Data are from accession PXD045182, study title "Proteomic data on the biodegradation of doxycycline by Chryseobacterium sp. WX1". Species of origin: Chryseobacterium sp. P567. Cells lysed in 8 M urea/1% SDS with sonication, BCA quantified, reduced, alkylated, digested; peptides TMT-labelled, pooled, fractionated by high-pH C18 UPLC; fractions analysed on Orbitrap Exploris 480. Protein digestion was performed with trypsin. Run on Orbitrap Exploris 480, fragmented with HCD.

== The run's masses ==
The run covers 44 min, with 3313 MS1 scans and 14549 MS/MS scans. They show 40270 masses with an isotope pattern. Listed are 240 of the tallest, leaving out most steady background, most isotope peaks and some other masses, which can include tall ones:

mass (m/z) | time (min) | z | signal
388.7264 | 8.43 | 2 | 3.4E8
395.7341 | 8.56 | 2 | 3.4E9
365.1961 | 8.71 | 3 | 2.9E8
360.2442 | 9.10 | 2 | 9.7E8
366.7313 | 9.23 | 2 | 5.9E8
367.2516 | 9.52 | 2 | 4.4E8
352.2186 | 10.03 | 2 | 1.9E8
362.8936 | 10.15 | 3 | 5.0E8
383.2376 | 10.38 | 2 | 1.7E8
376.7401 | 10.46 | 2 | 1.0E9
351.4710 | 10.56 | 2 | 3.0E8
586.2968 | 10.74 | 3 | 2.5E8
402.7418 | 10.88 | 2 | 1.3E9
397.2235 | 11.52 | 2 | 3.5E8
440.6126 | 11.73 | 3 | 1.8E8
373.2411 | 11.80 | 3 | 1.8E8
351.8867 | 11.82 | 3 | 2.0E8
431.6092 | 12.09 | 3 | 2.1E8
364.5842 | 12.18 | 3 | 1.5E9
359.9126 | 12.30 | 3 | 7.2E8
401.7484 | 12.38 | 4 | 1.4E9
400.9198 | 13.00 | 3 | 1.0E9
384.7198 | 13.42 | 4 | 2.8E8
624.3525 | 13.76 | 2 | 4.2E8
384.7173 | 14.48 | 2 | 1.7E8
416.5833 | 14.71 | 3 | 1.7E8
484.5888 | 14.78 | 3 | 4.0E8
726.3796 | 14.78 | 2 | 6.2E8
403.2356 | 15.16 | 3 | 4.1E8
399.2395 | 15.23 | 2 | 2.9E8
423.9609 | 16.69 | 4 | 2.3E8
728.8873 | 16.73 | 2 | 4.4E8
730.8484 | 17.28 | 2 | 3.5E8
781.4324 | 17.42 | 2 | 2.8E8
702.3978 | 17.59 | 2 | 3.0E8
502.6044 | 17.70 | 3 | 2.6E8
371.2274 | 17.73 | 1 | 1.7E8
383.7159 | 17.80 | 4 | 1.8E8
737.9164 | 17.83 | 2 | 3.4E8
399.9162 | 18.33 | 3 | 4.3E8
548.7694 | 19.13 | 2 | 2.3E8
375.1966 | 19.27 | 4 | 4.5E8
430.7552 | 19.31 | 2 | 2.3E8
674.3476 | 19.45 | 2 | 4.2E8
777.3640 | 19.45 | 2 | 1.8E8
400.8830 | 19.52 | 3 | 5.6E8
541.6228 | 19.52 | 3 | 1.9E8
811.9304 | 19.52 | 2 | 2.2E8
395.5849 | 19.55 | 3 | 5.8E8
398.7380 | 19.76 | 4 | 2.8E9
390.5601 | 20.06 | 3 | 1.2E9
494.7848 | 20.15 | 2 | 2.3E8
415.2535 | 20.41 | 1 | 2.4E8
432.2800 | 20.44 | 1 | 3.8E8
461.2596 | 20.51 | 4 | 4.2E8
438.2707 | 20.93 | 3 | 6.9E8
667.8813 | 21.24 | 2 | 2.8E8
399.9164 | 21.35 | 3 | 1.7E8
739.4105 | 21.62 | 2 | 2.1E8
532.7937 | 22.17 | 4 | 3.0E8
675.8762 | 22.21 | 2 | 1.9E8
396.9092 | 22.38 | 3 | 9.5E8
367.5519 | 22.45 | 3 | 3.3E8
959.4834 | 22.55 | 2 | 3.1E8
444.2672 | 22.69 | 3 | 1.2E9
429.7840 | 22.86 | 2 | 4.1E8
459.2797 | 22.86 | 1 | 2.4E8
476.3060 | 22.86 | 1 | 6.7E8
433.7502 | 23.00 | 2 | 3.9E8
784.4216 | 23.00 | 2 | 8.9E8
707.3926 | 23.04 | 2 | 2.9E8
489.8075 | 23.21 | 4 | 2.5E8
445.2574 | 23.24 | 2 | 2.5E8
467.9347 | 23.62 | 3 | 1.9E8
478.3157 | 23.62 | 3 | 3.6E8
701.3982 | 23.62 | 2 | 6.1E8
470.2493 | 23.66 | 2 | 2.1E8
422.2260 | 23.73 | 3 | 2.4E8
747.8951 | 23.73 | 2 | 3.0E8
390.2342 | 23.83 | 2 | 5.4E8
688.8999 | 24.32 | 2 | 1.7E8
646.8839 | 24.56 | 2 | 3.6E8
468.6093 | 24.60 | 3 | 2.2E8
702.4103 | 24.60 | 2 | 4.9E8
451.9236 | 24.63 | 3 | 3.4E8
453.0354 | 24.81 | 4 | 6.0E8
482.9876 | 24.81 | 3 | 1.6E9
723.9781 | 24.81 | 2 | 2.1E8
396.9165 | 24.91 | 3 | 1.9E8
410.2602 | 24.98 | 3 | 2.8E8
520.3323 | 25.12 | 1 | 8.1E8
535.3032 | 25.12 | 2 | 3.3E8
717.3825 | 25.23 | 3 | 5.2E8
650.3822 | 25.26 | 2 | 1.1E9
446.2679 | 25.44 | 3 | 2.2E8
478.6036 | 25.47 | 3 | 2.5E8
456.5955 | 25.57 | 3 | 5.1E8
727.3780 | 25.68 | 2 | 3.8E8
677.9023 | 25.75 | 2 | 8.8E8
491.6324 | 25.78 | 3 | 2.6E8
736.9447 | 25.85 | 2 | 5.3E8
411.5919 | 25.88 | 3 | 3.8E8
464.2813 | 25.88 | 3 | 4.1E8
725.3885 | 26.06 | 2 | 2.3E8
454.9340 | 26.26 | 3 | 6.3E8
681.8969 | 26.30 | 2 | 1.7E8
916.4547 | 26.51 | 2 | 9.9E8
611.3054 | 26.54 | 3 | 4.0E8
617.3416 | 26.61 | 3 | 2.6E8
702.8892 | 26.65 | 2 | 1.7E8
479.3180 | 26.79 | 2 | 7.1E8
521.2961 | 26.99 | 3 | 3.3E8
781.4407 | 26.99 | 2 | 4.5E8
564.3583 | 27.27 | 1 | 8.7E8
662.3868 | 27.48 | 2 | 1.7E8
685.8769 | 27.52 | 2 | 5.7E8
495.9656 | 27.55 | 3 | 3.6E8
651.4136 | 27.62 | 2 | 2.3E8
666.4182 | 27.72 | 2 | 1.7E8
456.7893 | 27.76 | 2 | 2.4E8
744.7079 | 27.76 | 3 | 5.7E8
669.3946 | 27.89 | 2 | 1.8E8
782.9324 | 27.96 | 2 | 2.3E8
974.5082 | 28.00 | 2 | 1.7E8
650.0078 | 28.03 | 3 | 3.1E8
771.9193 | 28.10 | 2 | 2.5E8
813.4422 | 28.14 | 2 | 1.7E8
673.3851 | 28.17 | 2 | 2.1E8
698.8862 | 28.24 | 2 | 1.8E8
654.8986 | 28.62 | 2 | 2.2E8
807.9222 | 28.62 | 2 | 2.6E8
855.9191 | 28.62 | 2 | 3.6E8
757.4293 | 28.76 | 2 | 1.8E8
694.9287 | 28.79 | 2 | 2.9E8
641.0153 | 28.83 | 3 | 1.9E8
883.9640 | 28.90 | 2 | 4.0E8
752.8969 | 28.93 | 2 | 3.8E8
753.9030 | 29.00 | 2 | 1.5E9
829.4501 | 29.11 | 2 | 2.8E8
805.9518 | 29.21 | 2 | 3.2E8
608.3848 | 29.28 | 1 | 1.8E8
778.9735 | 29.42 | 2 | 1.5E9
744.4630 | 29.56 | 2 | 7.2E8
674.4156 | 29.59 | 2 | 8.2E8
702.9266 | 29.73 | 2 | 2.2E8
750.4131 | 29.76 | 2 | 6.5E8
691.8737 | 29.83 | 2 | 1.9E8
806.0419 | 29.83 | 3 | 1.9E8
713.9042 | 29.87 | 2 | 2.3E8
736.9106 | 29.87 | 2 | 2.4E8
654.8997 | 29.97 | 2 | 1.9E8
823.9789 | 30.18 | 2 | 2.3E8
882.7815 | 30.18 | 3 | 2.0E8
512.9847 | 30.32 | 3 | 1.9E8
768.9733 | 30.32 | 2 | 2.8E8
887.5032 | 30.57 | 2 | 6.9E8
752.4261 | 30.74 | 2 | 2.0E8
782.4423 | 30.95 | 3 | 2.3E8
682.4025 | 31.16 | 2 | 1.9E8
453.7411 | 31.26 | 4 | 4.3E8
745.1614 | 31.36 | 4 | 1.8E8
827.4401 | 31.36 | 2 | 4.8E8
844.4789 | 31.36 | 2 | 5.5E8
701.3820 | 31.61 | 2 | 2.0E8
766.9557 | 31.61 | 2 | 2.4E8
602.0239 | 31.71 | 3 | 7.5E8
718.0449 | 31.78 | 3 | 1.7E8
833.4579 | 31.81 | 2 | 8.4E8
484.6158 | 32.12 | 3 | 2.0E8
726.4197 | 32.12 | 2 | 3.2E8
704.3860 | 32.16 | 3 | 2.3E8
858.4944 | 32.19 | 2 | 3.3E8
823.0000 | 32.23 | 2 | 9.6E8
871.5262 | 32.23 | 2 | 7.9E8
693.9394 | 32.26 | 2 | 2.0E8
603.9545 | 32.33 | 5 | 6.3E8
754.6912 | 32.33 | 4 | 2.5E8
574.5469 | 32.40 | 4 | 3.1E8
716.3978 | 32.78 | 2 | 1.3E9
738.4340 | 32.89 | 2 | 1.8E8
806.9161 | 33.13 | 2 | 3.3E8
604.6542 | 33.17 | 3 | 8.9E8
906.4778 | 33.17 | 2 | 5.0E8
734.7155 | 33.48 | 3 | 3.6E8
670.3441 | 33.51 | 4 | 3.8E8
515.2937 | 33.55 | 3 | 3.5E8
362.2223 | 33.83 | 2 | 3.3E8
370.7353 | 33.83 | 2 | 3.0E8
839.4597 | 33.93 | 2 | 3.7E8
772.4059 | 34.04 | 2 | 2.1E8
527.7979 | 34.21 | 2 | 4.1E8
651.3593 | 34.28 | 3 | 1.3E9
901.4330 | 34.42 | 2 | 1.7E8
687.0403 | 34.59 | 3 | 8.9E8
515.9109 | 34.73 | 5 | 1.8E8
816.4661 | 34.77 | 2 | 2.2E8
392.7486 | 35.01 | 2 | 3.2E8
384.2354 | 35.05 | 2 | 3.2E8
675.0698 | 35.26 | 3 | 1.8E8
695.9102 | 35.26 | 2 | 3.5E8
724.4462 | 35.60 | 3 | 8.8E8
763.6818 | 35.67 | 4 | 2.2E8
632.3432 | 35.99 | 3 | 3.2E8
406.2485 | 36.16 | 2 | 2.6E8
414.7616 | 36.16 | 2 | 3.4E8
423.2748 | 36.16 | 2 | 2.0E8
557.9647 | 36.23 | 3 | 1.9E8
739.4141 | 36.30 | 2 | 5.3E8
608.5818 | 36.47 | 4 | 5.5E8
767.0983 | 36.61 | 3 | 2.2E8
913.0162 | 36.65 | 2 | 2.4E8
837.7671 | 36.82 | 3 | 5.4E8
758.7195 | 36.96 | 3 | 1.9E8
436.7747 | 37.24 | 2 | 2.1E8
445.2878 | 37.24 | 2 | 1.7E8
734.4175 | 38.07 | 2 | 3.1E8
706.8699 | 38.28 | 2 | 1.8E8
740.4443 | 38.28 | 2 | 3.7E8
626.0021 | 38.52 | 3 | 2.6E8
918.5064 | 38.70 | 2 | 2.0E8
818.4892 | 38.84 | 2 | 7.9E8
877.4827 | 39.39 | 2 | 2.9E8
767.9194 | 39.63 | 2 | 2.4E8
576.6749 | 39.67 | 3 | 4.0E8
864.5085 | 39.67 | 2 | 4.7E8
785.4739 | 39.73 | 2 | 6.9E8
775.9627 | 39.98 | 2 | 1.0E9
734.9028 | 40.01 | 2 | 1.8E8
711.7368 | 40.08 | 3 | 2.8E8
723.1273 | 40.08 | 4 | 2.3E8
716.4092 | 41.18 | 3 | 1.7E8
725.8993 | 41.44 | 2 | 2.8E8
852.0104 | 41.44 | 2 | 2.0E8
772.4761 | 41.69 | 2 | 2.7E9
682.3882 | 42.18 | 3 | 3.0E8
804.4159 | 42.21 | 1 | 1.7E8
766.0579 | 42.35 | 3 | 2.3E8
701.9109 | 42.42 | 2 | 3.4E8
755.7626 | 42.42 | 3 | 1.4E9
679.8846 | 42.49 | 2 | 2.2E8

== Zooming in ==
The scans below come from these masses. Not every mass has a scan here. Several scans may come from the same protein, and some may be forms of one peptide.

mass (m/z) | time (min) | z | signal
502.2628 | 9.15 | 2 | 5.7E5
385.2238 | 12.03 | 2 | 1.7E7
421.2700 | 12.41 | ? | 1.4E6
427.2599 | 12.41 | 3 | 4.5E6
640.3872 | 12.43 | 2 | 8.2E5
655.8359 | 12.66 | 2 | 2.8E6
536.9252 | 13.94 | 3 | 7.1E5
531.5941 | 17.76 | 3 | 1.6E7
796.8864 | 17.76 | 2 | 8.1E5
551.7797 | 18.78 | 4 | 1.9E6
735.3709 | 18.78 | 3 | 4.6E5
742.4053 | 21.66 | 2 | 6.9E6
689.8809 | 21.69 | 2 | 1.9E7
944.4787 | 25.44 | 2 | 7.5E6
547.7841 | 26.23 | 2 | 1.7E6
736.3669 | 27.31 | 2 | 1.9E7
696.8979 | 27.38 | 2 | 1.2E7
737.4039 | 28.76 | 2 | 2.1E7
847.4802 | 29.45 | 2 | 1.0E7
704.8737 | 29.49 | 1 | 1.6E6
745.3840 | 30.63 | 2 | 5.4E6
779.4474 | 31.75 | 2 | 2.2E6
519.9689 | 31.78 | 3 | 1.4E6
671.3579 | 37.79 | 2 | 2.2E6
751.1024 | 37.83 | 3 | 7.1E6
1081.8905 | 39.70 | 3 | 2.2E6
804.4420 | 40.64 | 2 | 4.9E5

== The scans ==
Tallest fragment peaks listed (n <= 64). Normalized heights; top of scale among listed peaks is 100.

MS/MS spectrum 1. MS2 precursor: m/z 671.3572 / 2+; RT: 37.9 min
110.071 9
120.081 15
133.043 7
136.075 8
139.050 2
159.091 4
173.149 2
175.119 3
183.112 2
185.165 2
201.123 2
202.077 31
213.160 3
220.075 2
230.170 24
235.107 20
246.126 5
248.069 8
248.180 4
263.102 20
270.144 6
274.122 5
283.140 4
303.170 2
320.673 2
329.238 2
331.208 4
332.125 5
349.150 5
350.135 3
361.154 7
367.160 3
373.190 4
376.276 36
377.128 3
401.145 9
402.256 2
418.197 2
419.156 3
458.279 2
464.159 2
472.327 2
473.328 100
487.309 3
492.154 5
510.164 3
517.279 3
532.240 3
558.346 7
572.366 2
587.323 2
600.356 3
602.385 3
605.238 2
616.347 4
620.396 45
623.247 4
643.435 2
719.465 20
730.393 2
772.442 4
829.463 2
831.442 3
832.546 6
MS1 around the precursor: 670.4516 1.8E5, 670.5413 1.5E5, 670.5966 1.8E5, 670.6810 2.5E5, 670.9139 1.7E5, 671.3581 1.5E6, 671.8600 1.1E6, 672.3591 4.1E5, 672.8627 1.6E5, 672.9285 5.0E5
Ions assigned:
y1 +K(tmt)	376.276
y2 +P	473.328
y3 +F	620.396
y4 +V	719.465
y5 +L	832.546
b2 +DF	263.102
b3 +S	350.135
b4 +C(cam)	510.164
b5 +L	623.247
y3-H2O	602.385
b3-H2O	332.125
b4-H2O	492.154
b5-H2O	605.238
a2	235.107
int LV-CO	185.165
int LV	213.160
int SC(cam)-CO	220.075
int C(cam)L-CO	246.126
int SC(cam)	248.069
int C(cam)L	274.122
int SC(cam)L	361.154
int C(cam)LV	373.190
imm F	120.081
imm C(cam)	133.043
whole tag	230.170
Best candidate: DFSC(cam)LVFPK(tmt)
Reliability: 99%

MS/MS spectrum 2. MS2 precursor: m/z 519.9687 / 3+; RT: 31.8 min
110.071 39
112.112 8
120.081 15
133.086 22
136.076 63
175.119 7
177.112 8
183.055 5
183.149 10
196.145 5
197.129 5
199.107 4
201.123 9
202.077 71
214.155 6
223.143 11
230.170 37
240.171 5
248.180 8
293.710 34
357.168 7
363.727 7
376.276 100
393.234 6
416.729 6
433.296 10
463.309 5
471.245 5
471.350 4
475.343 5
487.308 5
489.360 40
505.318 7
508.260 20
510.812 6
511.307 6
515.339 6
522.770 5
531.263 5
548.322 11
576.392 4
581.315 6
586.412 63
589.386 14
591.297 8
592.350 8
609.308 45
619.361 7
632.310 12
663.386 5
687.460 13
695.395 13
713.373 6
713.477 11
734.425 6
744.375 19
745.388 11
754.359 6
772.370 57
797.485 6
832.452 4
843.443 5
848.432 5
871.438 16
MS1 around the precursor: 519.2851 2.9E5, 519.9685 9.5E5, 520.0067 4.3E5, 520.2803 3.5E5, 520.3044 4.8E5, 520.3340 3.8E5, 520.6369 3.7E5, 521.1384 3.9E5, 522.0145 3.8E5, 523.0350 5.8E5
Ions assigned:
y1 +K(tmt)	376.276
y2 +L	489.360
y3 +P	586.412
y3++	293.710
y4 +T	687.460
b1 +(tmt)-Y	393.234
b2 +D	508.260
b3 +T	609.308
b4 +Y	772.370
b5 +V	871.438
y2-H2O	471.350
b3-H2O	591.297
b4-H2O	754.359
a3	581.315
a4	744.375
a5	843.443
int TP	199.107
int VT	201.123
imm Y	136.076
whole tag	230.170
Best candidate: (tmt)-YDTYVTPLK(tmt)
Reliability: 99%

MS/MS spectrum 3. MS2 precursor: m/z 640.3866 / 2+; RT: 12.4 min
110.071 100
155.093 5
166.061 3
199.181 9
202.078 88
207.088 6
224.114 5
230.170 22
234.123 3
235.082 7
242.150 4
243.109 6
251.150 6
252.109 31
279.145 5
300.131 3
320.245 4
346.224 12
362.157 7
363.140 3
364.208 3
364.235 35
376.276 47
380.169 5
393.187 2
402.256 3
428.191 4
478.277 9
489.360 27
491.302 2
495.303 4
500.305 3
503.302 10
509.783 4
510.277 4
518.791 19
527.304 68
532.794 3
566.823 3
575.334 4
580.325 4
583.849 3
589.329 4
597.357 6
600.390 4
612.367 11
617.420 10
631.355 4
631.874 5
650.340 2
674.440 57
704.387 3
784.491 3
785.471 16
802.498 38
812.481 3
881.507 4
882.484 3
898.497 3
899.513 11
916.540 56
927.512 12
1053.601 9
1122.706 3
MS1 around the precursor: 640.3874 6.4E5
Ions assigned:
y1 +K(tmt)	376.276
y2 +I	489.360
y3 +Q	617.420
y4 +G	674.440
y5 +Q	802.498
y6 +N	916.540
y7 +H	1053.601
y7++	527.304
y8++ +I	583.849
b3 +LIH	364.235
b4 +N	478.277
y3-NH3	600.390
y5-NH3	785.471
y6-NH3	899.513
y7-NH3++	518.791
y8-NH3++	575.334
b3-H2O	346.224
a2	199.181
precursor-NH3++	631.874
int HN-CO	224.114
int QI	242.150
int NQ	243.109
int IH	251.150
int HN	252.109
int NQG	300.131
int HNQ	380.169
int NQGQ	428.191
imm H	110.071
whole tag	230.170
Best candidate: LIHNQGQIK(tmt)
Reliability: 99%

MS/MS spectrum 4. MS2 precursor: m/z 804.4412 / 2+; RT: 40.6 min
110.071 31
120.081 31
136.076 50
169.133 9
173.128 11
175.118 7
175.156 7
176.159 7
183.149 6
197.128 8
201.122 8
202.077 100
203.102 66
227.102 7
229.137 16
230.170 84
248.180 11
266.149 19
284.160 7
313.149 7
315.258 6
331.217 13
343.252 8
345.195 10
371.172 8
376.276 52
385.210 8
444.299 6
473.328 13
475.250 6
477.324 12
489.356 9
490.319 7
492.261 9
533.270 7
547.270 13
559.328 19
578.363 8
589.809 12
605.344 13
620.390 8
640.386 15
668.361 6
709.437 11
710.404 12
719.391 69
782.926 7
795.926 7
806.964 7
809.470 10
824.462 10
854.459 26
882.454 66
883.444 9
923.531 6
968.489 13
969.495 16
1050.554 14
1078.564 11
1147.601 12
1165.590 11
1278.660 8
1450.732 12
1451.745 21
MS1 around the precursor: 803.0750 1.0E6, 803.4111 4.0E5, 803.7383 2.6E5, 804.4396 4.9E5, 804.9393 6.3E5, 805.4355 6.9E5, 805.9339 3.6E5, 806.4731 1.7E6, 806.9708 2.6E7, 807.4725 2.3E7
Ions assigned:
y1 +K(tmt)	376.276
y2 +T	477.324
y3 +Y	640.386
b1 +(tmt)-T	331.217
b2 +L	444.299
b3 +D	559.328
b6 +FFD	968.489
precursor-NH3++	795.926
imm F	120.081
imm Y	136.076
whole tag	230.170
b6 isotope	969.495
Best candidate: (tmt)-TLDFFDYTK(tmt)
Reliability: 80%

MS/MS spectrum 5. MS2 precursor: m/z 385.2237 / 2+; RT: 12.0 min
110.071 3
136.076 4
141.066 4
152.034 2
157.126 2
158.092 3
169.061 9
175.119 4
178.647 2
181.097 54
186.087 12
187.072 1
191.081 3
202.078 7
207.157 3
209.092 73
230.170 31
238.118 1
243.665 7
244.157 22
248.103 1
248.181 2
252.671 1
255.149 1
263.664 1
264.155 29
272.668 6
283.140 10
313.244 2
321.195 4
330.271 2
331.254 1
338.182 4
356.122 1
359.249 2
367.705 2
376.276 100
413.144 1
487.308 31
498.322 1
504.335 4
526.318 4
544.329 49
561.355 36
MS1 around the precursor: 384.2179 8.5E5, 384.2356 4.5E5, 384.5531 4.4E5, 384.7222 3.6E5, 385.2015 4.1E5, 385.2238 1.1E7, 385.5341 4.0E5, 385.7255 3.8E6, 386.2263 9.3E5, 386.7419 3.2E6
Ions assigned: -
Best candidate: none found

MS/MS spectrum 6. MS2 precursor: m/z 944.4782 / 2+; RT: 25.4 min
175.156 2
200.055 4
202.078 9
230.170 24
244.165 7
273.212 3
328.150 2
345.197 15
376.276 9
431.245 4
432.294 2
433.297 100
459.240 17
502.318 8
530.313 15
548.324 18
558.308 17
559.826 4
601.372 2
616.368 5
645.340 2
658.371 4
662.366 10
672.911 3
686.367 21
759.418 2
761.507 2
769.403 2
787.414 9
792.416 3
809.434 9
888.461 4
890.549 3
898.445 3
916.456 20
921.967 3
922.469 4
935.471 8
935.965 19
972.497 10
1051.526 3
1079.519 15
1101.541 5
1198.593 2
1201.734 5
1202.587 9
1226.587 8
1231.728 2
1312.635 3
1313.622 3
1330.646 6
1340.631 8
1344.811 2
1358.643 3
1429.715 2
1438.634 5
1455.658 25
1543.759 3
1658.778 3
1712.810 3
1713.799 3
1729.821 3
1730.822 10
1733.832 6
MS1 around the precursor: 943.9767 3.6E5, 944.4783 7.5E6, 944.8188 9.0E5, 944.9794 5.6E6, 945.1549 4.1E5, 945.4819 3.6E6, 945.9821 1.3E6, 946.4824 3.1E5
Ions assigned:
y1 +K(tmt)	376.276
y2 +G	433.297
y3 +N(deam)	548.324
y4 +N	662.366
y5 +F	809.434
y6 +Y	972.497
y7 +E	1101.541
y8 +T	1202.587
y9 +Q	1330.646
y10 +V	1429.715
y11 +N	1543.759
b1 +(tmt)-D	345.197
b2 +N	459.240
b3 +V	558.308
b4 +Q	686.367
b5 +T	787.414
b6 +E	916.456
b7 +Y	1079.519
b8 +F	1226.587
b9 +N	1340.631
b10 +N(deam)	1455.658
y4-NH3	645.340
y5-NH3	792.416
y9-H2O	1312.635
y9-NH3	1313.622
b5-H2O	769.403
b6-H2O	898.445
b10-NH3	1438.634
a2	431.245
a3	530.313
a4	658.371
a5	759.418
a6	888.461
a7	1051.526
a8	1198.593
precursor-H2O++	935.471
precursor-NH3++	935.965
whole tag	230.170
Best candidate: (tmt)-DNVQTEYFNN(deam)GK(tmt)
Reliability: 99%

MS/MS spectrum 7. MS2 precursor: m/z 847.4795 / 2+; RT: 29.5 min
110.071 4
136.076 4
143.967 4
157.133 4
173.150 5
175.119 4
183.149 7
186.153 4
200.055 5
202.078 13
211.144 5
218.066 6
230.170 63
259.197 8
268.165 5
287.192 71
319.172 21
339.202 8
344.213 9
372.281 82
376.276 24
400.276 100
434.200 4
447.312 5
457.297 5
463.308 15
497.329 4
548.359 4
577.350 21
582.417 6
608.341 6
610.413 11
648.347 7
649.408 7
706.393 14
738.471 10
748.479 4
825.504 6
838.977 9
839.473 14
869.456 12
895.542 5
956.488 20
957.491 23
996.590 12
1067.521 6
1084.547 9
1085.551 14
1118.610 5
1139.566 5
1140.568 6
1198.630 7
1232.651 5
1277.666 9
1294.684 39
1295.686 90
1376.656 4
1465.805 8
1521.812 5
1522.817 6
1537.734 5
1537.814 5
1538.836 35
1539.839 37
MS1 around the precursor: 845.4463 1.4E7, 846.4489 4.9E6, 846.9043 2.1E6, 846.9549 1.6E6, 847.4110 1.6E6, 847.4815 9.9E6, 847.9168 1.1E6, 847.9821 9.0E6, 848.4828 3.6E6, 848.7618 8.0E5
Ions assigned:
y1 +K(tmt)	376.276
y2 +S	463.308
y3 +N	577.350
y4 +E	706.393
y5 +Y	869.456
y6 +S	956.488
y7 +Q	1084.547
y9 +PL	1294.684
b1 +(tmt)-G	287.192
b2 +I	400.276
b3 +P	497.329
b4 +L	610.413
b5 +Q	738.471
b6 +S	825.504
y7-NH3	1067.521
y9-NH3	1277.666
a1	259.197
a2	372.281
a4	582.417
int IP-CO	183.149
int IP	211.144
int PLQ	339.202
imm Y	136.076
whole tag	230.170
y6 isotope	957.491
Best candidate: (tmt)-GIPLQSYENSK(tmt)
Reliability: 99%

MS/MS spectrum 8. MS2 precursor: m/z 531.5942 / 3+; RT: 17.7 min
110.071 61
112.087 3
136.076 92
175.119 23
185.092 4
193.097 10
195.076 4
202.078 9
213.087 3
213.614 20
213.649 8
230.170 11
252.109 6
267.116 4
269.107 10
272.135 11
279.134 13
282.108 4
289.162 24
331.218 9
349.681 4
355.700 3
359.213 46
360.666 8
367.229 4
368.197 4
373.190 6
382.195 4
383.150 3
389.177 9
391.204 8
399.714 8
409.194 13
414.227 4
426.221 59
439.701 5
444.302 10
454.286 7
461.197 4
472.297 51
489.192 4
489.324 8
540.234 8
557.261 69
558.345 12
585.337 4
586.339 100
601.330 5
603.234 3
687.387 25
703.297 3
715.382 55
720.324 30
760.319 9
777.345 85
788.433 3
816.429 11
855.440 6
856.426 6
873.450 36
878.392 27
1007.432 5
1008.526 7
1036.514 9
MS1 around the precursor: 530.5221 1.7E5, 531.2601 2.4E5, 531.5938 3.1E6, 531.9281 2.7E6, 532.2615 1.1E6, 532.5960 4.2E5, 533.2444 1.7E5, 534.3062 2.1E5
Ions assigned:
y1 +R	175.119
y2 +N	289.162
y3 +H	426.221
y3++	213.614
y4 +M	557.261
y4++	279.134
y5 +Y	720.324
y5++	360.666
y6 +G	777.345
y6++	389.177
y7 +T	878.392
y7++	439.701
y8 +E	1007.432
b1 +(tmt)-E	359.213
b2 +L	472.297
b3 +N	586.339
b4 +E	715.382
b5 +T	816.429
b6 +G	873.450
b7 +Y	1036.514
y2-NH3	272.135
y3-NH3	409.194
y4-NH3	540.234
y5-NH3	703.297
y6-NH3	760.319
b2-H2O	454.286
b6-H2O	855.440
b6-NH3	856.426
a1	331.218
a2	444.302
a3	558.345
a4	687.387
a5	788.433
a7	1008.526
int HN	252.109
int MH	269.107
int MHN	383.150
int GYMH	489.192
imm H	110.071
imm R-NH3	112.087
imm Y	136.076
whole tag	230.170
Best candidate: (tmt)-ELNETGYMHNR
Reliability: 99%

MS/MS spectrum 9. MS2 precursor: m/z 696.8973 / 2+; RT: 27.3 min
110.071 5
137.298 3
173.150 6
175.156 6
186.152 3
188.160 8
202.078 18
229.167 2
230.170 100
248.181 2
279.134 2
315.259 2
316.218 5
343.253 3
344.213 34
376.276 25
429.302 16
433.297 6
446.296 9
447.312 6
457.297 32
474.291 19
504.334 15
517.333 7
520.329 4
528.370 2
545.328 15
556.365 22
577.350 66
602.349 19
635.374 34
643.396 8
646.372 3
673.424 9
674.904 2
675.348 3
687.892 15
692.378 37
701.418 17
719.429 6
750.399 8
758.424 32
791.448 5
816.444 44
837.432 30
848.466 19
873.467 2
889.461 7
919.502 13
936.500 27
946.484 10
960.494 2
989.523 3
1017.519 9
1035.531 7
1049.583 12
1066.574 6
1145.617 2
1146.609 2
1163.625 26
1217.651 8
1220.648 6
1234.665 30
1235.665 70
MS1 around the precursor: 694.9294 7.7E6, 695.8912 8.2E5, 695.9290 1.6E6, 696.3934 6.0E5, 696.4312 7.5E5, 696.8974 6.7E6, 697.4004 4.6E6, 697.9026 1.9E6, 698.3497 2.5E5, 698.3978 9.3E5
Ions assigned:
y1 +K(tmt)	376.276
y2 +A	447.312
y3 +G	504.334
y4 +M	635.374
y5 +D	750.399
y6 +S	837.432
y7 +V	936.500
y8 +I	1049.583
b1 +(tmt)-N	344.213
b2 +I	457.297
b3 +V	556.365
b4 +S	643.396
b5 +D	758.424
b6 +M	889.461
b7 +G	946.484
b8 +A	1017.519
a1	316.218
a2	429.302
a3	528.370
a8	989.523
precursor-H2O++	687.892
whole tag	230.170
Best candidate: (tmt)-NIVSDMGAK(tmt)
Reliability: 99%

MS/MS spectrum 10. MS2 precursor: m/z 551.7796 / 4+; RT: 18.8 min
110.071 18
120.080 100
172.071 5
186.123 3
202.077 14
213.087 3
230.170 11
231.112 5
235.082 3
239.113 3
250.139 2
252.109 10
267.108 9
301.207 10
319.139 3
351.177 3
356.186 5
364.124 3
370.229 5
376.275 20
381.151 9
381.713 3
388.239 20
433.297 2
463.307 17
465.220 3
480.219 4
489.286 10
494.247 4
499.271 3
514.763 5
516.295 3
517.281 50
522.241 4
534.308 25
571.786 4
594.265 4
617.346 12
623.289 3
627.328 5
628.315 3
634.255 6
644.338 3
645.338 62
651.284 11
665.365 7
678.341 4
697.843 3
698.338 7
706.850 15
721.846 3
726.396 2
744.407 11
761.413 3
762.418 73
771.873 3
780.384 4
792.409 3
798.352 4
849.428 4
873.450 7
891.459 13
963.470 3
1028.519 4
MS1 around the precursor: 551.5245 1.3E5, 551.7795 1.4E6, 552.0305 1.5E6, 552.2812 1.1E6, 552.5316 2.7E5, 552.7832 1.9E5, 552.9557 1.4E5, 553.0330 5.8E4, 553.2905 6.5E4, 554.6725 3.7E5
Ions assigned:
y1 +K(tmt)	376.275
y2 +S	463.307
y4 +DS	665.365
y5 +P	762.418
y5++	381.713
y6 +E	891.459
y7 +H	1028.519
y7++	514.763
y8++ +N	571.786
y10++ +NV	678.341
y11++ +G	706.850
y12++ +F	780.384
b1 +(tmt)-A	301.207
b2 +S	388.239
b3 +E	517.281
b4 +Q	645.338
b5 +F	792.409
b6 +G	849.428
b7 +N	963.470
b11++	721.846
y5-H2O	744.407
y6-H2O	873.450
y11-H2O++	697.843
y11-NH3++	698.338
y12-NH3++	771.873
b2-H2O	370.229
b3-H2O	499.271
b4-H2O	627.328
b4-NH3	628.315
a3	489.286
a4	617.346
int GN	172.071
int PD	213.087
int HE-CO	239.113
int NH	252.109
int HE	267.108
int FGN	319.139
int VNH	351.177
int NHE	381.151
int NVNH	465.220
int VNHE	480.219
imm H	110.071
imm F	120.080
whole tag	230.170
Best candidate: (tmt)-ASEQFGNVNHEPDSSK(tmt)
Reliability: 99%

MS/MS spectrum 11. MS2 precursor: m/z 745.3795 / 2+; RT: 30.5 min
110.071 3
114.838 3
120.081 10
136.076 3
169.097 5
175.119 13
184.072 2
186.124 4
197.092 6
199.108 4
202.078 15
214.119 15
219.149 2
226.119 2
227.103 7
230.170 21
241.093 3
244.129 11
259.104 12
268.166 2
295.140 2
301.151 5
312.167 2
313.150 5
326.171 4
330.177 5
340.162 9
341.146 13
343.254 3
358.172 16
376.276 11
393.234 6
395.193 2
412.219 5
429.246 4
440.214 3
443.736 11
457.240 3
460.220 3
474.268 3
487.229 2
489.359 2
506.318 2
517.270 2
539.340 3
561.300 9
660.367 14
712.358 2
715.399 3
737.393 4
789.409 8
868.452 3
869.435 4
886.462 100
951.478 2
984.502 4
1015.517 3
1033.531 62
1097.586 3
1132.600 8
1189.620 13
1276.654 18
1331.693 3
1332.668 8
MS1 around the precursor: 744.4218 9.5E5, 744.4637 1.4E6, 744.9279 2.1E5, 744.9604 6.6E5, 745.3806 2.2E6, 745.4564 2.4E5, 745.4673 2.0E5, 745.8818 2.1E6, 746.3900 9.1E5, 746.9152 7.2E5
Ions assigned:
y1 +R	175.119
y4 +GLE	474.268
y5 +S	561.300
y6 +V	660.367
y7 +E	789.409
y8 +P	886.462
y8++	443.736
y9 +F	1033.531
y9++	517.270
y10 +V	1132.600
y11 +G	1189.620
y12 +S	1276.654
b2 +VN	214.119
b3 +S	301.151
b4 +G	358.172
b5 +V	457.240
y8-H2O	868.452
y8-NH3	869.435
y9-H2O	1015.517
b2-NH3	197.092
b4-H2O	340.162
b4-NH3	341.146
b5-NH3	440.214
a2	186.124
a4	330.177
a5	429.246
int PE-CO	199.108
int SGV-H2O	226.119
int PE	227.103
int NSG-H2O	241.093
int SGV	244.129
int NSG	259.104
int PEV	326.171
imm F	120.081
Best candidate: VNSGVFPEVSGLER
Reliability: 90%

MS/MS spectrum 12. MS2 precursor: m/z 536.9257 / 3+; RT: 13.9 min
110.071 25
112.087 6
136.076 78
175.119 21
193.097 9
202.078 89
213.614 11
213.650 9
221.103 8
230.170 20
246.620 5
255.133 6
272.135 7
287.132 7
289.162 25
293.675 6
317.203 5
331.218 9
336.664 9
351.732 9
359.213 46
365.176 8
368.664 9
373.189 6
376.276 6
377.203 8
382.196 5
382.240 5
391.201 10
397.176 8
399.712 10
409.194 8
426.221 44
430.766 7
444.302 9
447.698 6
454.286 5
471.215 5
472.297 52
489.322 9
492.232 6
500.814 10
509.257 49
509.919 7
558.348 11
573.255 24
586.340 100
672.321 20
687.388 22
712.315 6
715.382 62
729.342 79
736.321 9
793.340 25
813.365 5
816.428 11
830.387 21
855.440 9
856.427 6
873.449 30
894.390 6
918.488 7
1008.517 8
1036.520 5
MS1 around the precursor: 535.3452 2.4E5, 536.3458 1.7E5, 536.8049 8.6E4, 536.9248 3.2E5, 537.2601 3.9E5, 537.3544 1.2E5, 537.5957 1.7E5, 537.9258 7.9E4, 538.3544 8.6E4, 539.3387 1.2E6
Compared with scan 8, the neutral mass is about 15.99 Da heavier. The peaks in common include scan 8's b4, b5, b6, b7, y1, y2, y3 and y3++. Moved by the same mass, divided by the ion's charge: that scan's y4 to 573.255, y4++ to 287.132, y5 to 736.321, y5++ to 368.664, y6 to 793.340.
Ions assigned:
y1 +R	175.119
y2 +N	289.162
y3 +H	426.221
y3++	213.614
y4 +M(ox)	573.255
y4++	287.132
y5 +Y	736.321
y5++	368.664
y6 +G	793.340
y6++	397.176
y7 +T	894.390
y7++	447.698
b1 +(tmt)-E	359.213
b2 +L	472.297
b3 +N	586.340
b4 +E	715.382
b5 +T	816.428
b6 +G	873.449
b7 +Y	1036.520
y2-NH3	272.135
y3-NH3	409.194
y4-CH4SO	509.257
y4-CH4SO++	255.133
y5-CH4SO	672.321
y5-CH4SO++	336.664
y6-CH4SO	729.342
y6-CH4SO++	365.176
y7-CH4SO	830.387
b2-H2O	454.286
b6-H2O	855.440
b6-NH3	856.427
a1	331.218
a2	444.302
a3	558.348
a4	687.388
a7	1008.517
imm H	110.071
imm R-NH3	112.087
imm Y	136.076
whole tag	230.170
Best candidate: (tmt)-ELNETGYM(ox)HNR
Reliability: 99%

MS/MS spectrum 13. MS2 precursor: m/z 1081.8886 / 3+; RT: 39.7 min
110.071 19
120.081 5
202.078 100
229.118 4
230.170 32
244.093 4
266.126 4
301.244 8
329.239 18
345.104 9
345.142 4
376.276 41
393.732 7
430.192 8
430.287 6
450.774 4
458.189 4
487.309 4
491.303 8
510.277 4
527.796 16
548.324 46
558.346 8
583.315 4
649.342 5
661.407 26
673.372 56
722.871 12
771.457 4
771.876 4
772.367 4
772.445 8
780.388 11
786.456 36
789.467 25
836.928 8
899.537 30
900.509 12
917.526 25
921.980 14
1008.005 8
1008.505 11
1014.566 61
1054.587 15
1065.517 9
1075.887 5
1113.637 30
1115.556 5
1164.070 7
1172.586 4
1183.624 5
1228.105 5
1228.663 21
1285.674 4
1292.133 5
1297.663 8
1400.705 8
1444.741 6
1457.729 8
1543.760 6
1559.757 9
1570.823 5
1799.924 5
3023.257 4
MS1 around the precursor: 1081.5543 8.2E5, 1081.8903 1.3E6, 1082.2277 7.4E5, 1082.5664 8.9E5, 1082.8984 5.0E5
Ions assigned:
y1 +K(tmt)	376.276
y2 +D	491.303
y3 +G	548.324
y4 +I	661.407
y5 +Q	789.467
y6 +Q	917.526
y7 +H	1054.587
y7++	527.796
y8 +E	1183.624
y9 +N	1297.663
y9++	649.342
y10 +F	1444.741
y10++	722.871
y11 +D	1559.757
y11++	780.388
y12++ +I	836.928
y14++ +GI	921.980
y16++ +GD	1008.005
y17++ +N(deam)	1065.517
b1 +(tmt)-V	329.239
b2 +T	430.287
b3 +G	487.309
b4 +A	558.346
b5 +D	673.372
b6 +I	786.456
b7 +I	899.537
b8 +D	1014.566
b9 +V	1113.637
b10 +N(deam)	1228.663
b11 +G	1285.674
b12 +D	1400.705
b13 +G	1457.729
b14 +I	1570.823
y5-H2O	771.457
y5-NH3	772.445
y8-H2O++	583.315
y11-NH3++	771.876
a1	301.244
precursor-NH3+++	1075.887
int DI	229.118
int NE	244.093
int HQ	266.126
int N(deam)GDG	345.104
int TGAD	345.142
imm H	110.071
imm F	120.081
whole tag	230.170
y16++ isotope	1008.505
Best candidate: (tmt)-VTGADIIDVN(deam)GDGIIDFNEHQQIGDK(tmt) with an M+1 precursor
Reliability: 90%

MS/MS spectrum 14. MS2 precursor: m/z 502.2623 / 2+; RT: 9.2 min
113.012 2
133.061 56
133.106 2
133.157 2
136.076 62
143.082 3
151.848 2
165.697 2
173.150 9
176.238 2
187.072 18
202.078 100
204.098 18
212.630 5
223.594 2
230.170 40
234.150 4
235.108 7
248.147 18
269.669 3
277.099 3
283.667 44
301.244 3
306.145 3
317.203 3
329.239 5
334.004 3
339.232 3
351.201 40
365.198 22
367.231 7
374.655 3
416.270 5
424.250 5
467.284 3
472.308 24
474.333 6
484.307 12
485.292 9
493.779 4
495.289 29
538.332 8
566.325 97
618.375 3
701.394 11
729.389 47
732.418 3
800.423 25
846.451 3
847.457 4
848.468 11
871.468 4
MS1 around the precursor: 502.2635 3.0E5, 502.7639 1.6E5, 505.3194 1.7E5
Ions assigned:
y1 +N	133.061
y2 +A	204.098
b1 +(tmt)-H	367.231
b2 +G	424.250
b3 +A	495.289
b4 +A	566.325
b4++	283.667
b5 +Y	729.389
b5++	365.198
b6 +A	800.423
b7 +A	871.468
y2-NH3	187.072
a1	339.232
a4	538.332
a5	701.394
int AA	143.082
int AY	235.108
int AAY	306.145
imm Y	136.076
whole tag	230.170
Best candidate: (tmt)-HGAAYAAN
Reliability: 99%

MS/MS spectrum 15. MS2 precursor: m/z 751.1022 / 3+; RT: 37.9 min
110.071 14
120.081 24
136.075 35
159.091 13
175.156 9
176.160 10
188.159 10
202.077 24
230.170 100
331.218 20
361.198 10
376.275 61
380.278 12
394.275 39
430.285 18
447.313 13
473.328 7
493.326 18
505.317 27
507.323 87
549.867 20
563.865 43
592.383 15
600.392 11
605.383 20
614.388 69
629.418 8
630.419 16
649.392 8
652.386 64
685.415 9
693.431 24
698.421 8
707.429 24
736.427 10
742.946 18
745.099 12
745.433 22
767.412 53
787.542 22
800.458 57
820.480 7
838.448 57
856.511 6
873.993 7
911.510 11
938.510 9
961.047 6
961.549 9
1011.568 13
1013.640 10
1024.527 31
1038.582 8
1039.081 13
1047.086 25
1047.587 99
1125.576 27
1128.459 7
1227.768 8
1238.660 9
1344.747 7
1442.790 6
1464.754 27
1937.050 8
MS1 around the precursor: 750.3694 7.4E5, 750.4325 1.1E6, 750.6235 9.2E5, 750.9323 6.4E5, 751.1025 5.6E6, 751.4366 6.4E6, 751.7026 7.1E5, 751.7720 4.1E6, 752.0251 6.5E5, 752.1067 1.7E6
Ions assigned:
y1 +K(tmt)	376.275
y2 +E	505.317
y3 +F	652.386
y4 +D	767.412
y5 +A	838.448
y6 +W	1024.527
y7 +T	1125.576
y8 +I	1238.660
b5	1013.640
b5++	507.323
b6++ +I	563.865
b7 +T	1227.768
b7++	614.388
b8++ +W	707.429
b9++ +A	742.946
b10++ +D	800.458
b11++ +F	873.993
b12++ +E	938.510
b7-H2O++	605.383
b8-H2O++	698.421
precursor-H2O+++	745.099
precursor-NH3+++	745.433
imm F	120.081
imm W	159.091
whole tag	230.170
Best candidate: (tmt)-ITK(tmt)PDITWADFEK(tmt)
Reliability: 95%

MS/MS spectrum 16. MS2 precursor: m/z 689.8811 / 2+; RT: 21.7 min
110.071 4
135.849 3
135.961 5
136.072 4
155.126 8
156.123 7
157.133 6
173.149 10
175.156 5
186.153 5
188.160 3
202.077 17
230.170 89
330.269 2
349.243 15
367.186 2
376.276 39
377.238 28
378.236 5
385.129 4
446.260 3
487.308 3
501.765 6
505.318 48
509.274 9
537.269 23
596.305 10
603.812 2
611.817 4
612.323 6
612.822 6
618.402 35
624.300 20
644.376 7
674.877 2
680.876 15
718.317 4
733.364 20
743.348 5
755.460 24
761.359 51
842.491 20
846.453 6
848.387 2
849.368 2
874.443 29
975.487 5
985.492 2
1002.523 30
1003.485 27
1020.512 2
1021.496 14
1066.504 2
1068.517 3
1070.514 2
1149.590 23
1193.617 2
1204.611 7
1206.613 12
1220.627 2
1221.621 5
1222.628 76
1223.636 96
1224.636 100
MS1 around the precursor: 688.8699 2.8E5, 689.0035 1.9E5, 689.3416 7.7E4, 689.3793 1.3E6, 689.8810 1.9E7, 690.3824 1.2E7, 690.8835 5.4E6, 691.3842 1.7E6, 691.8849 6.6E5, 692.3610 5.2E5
Ions assigned:
y1 +K(tmt)	376.276
y2 +E	505.318
y3 +I	618.402
y4 +H	755.460
y4++	378.236
y5 +S	842.491
y6 +C(cam)	1002.523
y6++	501.765
b1 +(tmt)-F	377.238
b2 +C(cam)	537.269
b3 +S	624.300
b4 +H	761.359
b5 +I	874.443
b6 +E	1003.485
y2-H2O	487.308
b4-H2O	743.348
a1	349.243
a2	509.274
a3	596.305
a4	733.364
a5	846.453
a6	975.487
precursor-H2O++	680.876
int C(cam)SH	385.129
imm H	110.071
whole tag	230.170
Best candidate: (tmt)-FC(cam)SHIEK(tmt)
Reliability: 99%

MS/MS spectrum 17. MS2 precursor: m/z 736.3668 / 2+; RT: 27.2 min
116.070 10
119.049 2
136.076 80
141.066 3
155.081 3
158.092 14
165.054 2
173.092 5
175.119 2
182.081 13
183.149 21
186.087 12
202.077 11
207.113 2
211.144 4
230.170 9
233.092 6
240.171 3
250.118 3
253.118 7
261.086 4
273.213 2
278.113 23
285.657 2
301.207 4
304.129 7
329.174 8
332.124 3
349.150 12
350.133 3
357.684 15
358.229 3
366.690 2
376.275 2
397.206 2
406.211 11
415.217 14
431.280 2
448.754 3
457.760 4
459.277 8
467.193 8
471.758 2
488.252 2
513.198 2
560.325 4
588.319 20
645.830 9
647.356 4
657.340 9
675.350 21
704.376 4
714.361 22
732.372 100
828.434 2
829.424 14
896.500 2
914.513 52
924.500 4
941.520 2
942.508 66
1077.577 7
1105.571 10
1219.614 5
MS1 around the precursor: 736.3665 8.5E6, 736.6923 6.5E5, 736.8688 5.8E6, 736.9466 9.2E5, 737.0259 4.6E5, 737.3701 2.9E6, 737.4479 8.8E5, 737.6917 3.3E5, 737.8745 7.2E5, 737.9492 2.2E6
Ions assigned:
y1 +Y	182.081
y2 +A	253.118
b1 +(tmt)-A	301.207
b2 +G	358.229
b3 +T	459.277
b4 +E	588.319
b5 +S	675.350
b6 +G	732.372
b7 +P	829.424
b8 +I	942.508
b9 +Y	1105.571
b10 +N	1219.614
y3-H2O	349.150
y3-NH3	350.133
y4-NH3	513.198
b5-H2O	657.340
b6-H2O	714.361
b8-H2O	924.500
a1	273.213
a3	431.280
a4	560.325
a5	647.356
a6	704.376
a8	914.513
a9	1077.577
int GP	155.081
int NA-CO	158.092
int PI-CO	183.149
int NA	186.087
int PI	211.144
int YN-CO	250.118
int YN	278.113
int PIYN	488.252
imm Y	136.076
whole tag	230.170
Best candidate: (tmt)-AGTESGPIYNAY
Reliability: 99%

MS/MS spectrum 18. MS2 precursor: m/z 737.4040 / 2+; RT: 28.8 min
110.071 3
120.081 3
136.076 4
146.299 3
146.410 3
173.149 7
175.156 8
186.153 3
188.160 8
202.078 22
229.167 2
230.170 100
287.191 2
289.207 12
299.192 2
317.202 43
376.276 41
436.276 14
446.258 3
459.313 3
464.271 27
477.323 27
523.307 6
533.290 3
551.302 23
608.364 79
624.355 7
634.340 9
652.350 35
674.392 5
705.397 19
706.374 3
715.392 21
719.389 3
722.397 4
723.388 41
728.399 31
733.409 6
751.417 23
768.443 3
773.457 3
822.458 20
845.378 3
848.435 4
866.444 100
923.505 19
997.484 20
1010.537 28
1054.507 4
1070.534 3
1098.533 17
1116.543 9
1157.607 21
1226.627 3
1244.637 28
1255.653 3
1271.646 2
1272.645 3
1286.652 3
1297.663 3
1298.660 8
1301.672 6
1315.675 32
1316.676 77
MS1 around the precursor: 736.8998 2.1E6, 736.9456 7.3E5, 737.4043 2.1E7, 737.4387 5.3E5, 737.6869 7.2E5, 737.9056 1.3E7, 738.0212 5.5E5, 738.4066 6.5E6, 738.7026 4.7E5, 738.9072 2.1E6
Ions assigned:
y1 +K(tmt)	376.276
y2 +T	477.323
y3 +M	608.364
y4 +D	723.388
y5 +V	822.458
y6 +T	923.505
y7 +S	1010.537
y8 +F	1157.607
b1 +(tmt)-S	317.202
b2 +F	464.271
b3 +S	551.302
b4 +T	652.350
b5 +V	751.417
b6 +D	866.444
b7 +M	997.484
b8 +T	1098.533
y2-H2O	459.313
b2-H2O	446.258
b3-H2O	533.290
b4-H2O	634.340
b5-H2O	733.409
b6-H2O	848.435
a1	289.207
a2	436.276
a3	523.307
a4	624.355
a8	1070.534
precursor-H2O++	728.399
imm F	120.081
whole tag	230.170
Best candidate: (tmt)-SFSTVDMTK(tmt)
Reliability: 99%

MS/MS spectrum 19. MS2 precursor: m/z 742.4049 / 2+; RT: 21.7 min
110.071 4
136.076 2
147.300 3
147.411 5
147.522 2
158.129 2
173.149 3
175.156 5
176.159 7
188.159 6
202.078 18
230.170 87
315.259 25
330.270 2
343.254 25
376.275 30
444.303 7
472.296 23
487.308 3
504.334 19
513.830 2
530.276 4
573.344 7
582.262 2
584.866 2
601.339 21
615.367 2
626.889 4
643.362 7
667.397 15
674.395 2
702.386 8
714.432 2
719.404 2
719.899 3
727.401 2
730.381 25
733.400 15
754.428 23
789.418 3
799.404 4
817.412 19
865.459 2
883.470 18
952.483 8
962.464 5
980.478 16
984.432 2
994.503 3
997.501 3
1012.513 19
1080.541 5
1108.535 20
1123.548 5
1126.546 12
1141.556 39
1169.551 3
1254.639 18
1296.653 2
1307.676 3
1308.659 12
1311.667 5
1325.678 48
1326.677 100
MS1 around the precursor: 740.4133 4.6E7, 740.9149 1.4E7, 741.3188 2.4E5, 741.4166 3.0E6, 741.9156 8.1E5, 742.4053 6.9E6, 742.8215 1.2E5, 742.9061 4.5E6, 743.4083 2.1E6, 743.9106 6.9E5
Ions assigned:
y1 +K(tmt)	376.275
y2 +Q	504.334
y3 +Y	667.397
y4 +S	754.428
y5 +E	883.470
y6 +E	1012.513
y7 +E	1141.556
b1 +(tmt)-I	343.254
b2 +E	472.296
b3 +E	601.339
b4 +E	730.381
b5 +S	817.412
b6 +Y	980.478
b7 +Q	1108.535
y2-NH3	487.308
y5-H2O	865.459
y6-H2O	994.503
y7-H2O	1123.548
b5-H2O	799.404
b6-H2O	962.464
a1	315.259
a2	444.303
a3	573.344
a4	702.386
a5	789.418
a6	952.483
a7	1080.541
precursor-H2O++	733.400
imm Y	136.076
whole tag	230.170
Best candidate: (tmt)-IEEESYQK(tmt)
Reliability: 70%
Competing matches: (tmt)-EIEESYQK(tmt) (prob. 5%)

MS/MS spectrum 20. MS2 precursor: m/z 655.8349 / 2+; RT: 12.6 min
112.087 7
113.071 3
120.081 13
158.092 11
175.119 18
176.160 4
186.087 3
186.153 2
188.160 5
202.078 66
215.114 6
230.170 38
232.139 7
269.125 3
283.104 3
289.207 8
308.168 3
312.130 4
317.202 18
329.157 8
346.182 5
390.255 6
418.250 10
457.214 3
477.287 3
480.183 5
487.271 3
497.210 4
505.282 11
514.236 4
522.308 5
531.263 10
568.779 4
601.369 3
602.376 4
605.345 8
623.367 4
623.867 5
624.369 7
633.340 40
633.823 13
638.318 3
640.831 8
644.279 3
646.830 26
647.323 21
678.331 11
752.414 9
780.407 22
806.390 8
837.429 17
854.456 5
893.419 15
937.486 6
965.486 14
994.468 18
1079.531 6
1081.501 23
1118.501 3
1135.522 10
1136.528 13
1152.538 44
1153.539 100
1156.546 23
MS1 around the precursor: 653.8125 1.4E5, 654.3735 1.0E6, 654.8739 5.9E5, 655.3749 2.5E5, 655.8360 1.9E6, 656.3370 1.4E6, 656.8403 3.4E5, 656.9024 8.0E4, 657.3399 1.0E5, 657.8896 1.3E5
Ions assigned:
y1 +R	175.119
y2 +G	232.139
y3 +N	346.182
y5 +GQ	531.263
y6 +F	678.331
y7 +Q	806.390
y8 +S	893.419
y9 +T	994.468
b1 +(tmt)-S	317.202
b2 +T	418.250
b3 +S	505.282
b4 +Q	633.340
b5 +F	780.407
b6 +G	837.429
b7 +Q	965.486
b8 +N	1079.531
y1-NH3	158.092
y2-NH3	215.114
y3-NH3	329.157
y4-NH3	457.214
y5-NH3	514.236
b3-H2O	487.271
a1	289.207
a2	390.255
a3	477.287
a4	605.345
a5	752.414
precursor-H2O++	646.830
precursor-NH3++	647.323
int GQ	186.087
imm R-NH3	112.087
imm F	120.081
whole tag	230.170
Best candidate: (tmt)-STSQFGQNGR
Reliability: 99%

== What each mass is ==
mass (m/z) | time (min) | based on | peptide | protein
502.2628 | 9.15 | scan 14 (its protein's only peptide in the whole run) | (tmt)-HGAAYAAN | Superoxide dismutase (A0A1Z3W7F0) (rests on one peptide)
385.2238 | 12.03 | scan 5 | unlabelled | -
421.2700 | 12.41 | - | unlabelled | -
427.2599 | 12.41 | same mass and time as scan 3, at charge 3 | LIHNQGQIK(tmt) | Oleate hydratase (A0A411DJC5)
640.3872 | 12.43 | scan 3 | LIHNQGQIK(tmt) | Oleate hydratase (A0A411DJC5)
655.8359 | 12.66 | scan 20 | (tmt)-STSQFGQNGR | TonB-dependent receptor (A0A411DQA8)
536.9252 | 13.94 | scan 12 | (tmt)-ELNETGYM(ox)HNR | Deoxyribodipyrimidine photo-lyase (A0A411DTI7)
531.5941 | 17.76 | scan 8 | (tmt)-ELNETGYMHNR | Deoxyribodipyrimidine photo-lyase (A0A411DTI7)
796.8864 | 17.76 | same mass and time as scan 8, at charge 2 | (tmt)-ELNETGYMHNR | Deoxyribodipyrimidine photo-lyase (A0A411DTI7)
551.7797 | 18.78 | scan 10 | (tmt)-ASEQFGNVNHEPDSSK(tmt) | Oleate hydratase (A0A411DJC5)
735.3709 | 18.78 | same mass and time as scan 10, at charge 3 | (tmt)-ASEQFGNVNHEPDSSK(tmt) | Oleate hydratase (A0A411DJC5)
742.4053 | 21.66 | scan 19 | (tmt)-IEEESYQK(tmt) (uncertain) | -
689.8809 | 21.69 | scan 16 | (tmt)-FC(cam)SHIEK(tmt) | Oleate hydratase (A0A411DJC5)
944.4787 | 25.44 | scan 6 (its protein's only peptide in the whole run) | (tmt)-DNVQTEYFNN(deam)GK(tmt) | Lipocalin-like domain-containing protein (A0A411DIG0) (rests on one peptide)
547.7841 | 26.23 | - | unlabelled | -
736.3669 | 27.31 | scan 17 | (tmt)-AGTESGPIYNAY | TonB-dependent receptor (A0A411DQA8)
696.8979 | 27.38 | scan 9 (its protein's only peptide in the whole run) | (tmt)-NIVSDMGAK(tmt) | Tail-specific protease (A0A411DS04) (rests on one peptide)
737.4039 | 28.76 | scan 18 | (tmt)-SFSTVDMTK(tmt) | M28 family peptidase (A0A411DRA9)
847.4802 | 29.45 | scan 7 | (tmt)-GIPLQSYENSK(tmt) | Oleate hydratase (A0A411DJC5)
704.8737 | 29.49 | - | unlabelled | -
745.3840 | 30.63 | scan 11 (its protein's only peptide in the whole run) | VNSGVFPEVSGLER | TonB-dependent receptor (A0A411DKF5) (rests on one peptide)
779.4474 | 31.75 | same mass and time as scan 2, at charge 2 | (tmt)-YDTYVTPLK(tmt) | Oleate hydratase (A0A411DJC5)
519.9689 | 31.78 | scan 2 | (tmt)-YDTYVTPLK(tmt) | Oleate hydratase (A0A411DJC5)
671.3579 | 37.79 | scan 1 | DFSC(cam)LVFPK(tmt) | Oleate hydratase (A0A411DJC5)
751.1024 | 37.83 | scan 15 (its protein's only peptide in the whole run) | (tmt)-ITK(tmt)PDITWADFEK(tmt) | tRNA-binding protein (A0A0N1KSP8) (rests on one peptide)
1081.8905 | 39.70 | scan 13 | (tmt)-VTGADIIDVN(deam)GDGIIDFNEHQQIGDK(tmt) with an M+1 precursor | TonB-dependent receptor (A0A411DQA8)
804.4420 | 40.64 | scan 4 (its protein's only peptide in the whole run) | (tmt)-TLDFFDYTK(tmt) (uncertain) | YncE family protein (A0A411DNP5), if the peptide is right (rests on one peptide)

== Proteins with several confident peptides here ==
- Scans 1, 2, 3, 7, 10 and 16: 6 peptides of Oleate hydratase (EU348_03940, A0A411DJC5, Chryseobacterium indologenes). These scans cover residues 14-29, 54-64, 167-175, 254-262, 266-274 and 380-386 of its 642 residues.
- Scans 13, 17 and 20: 3 peptides of TonB-dependent receptor (EU348_15455, A0A411DQA8, Chryseobacterium indologenes). These scans cover residues 247-258, 831-856 and 903-912 of its 922 residues.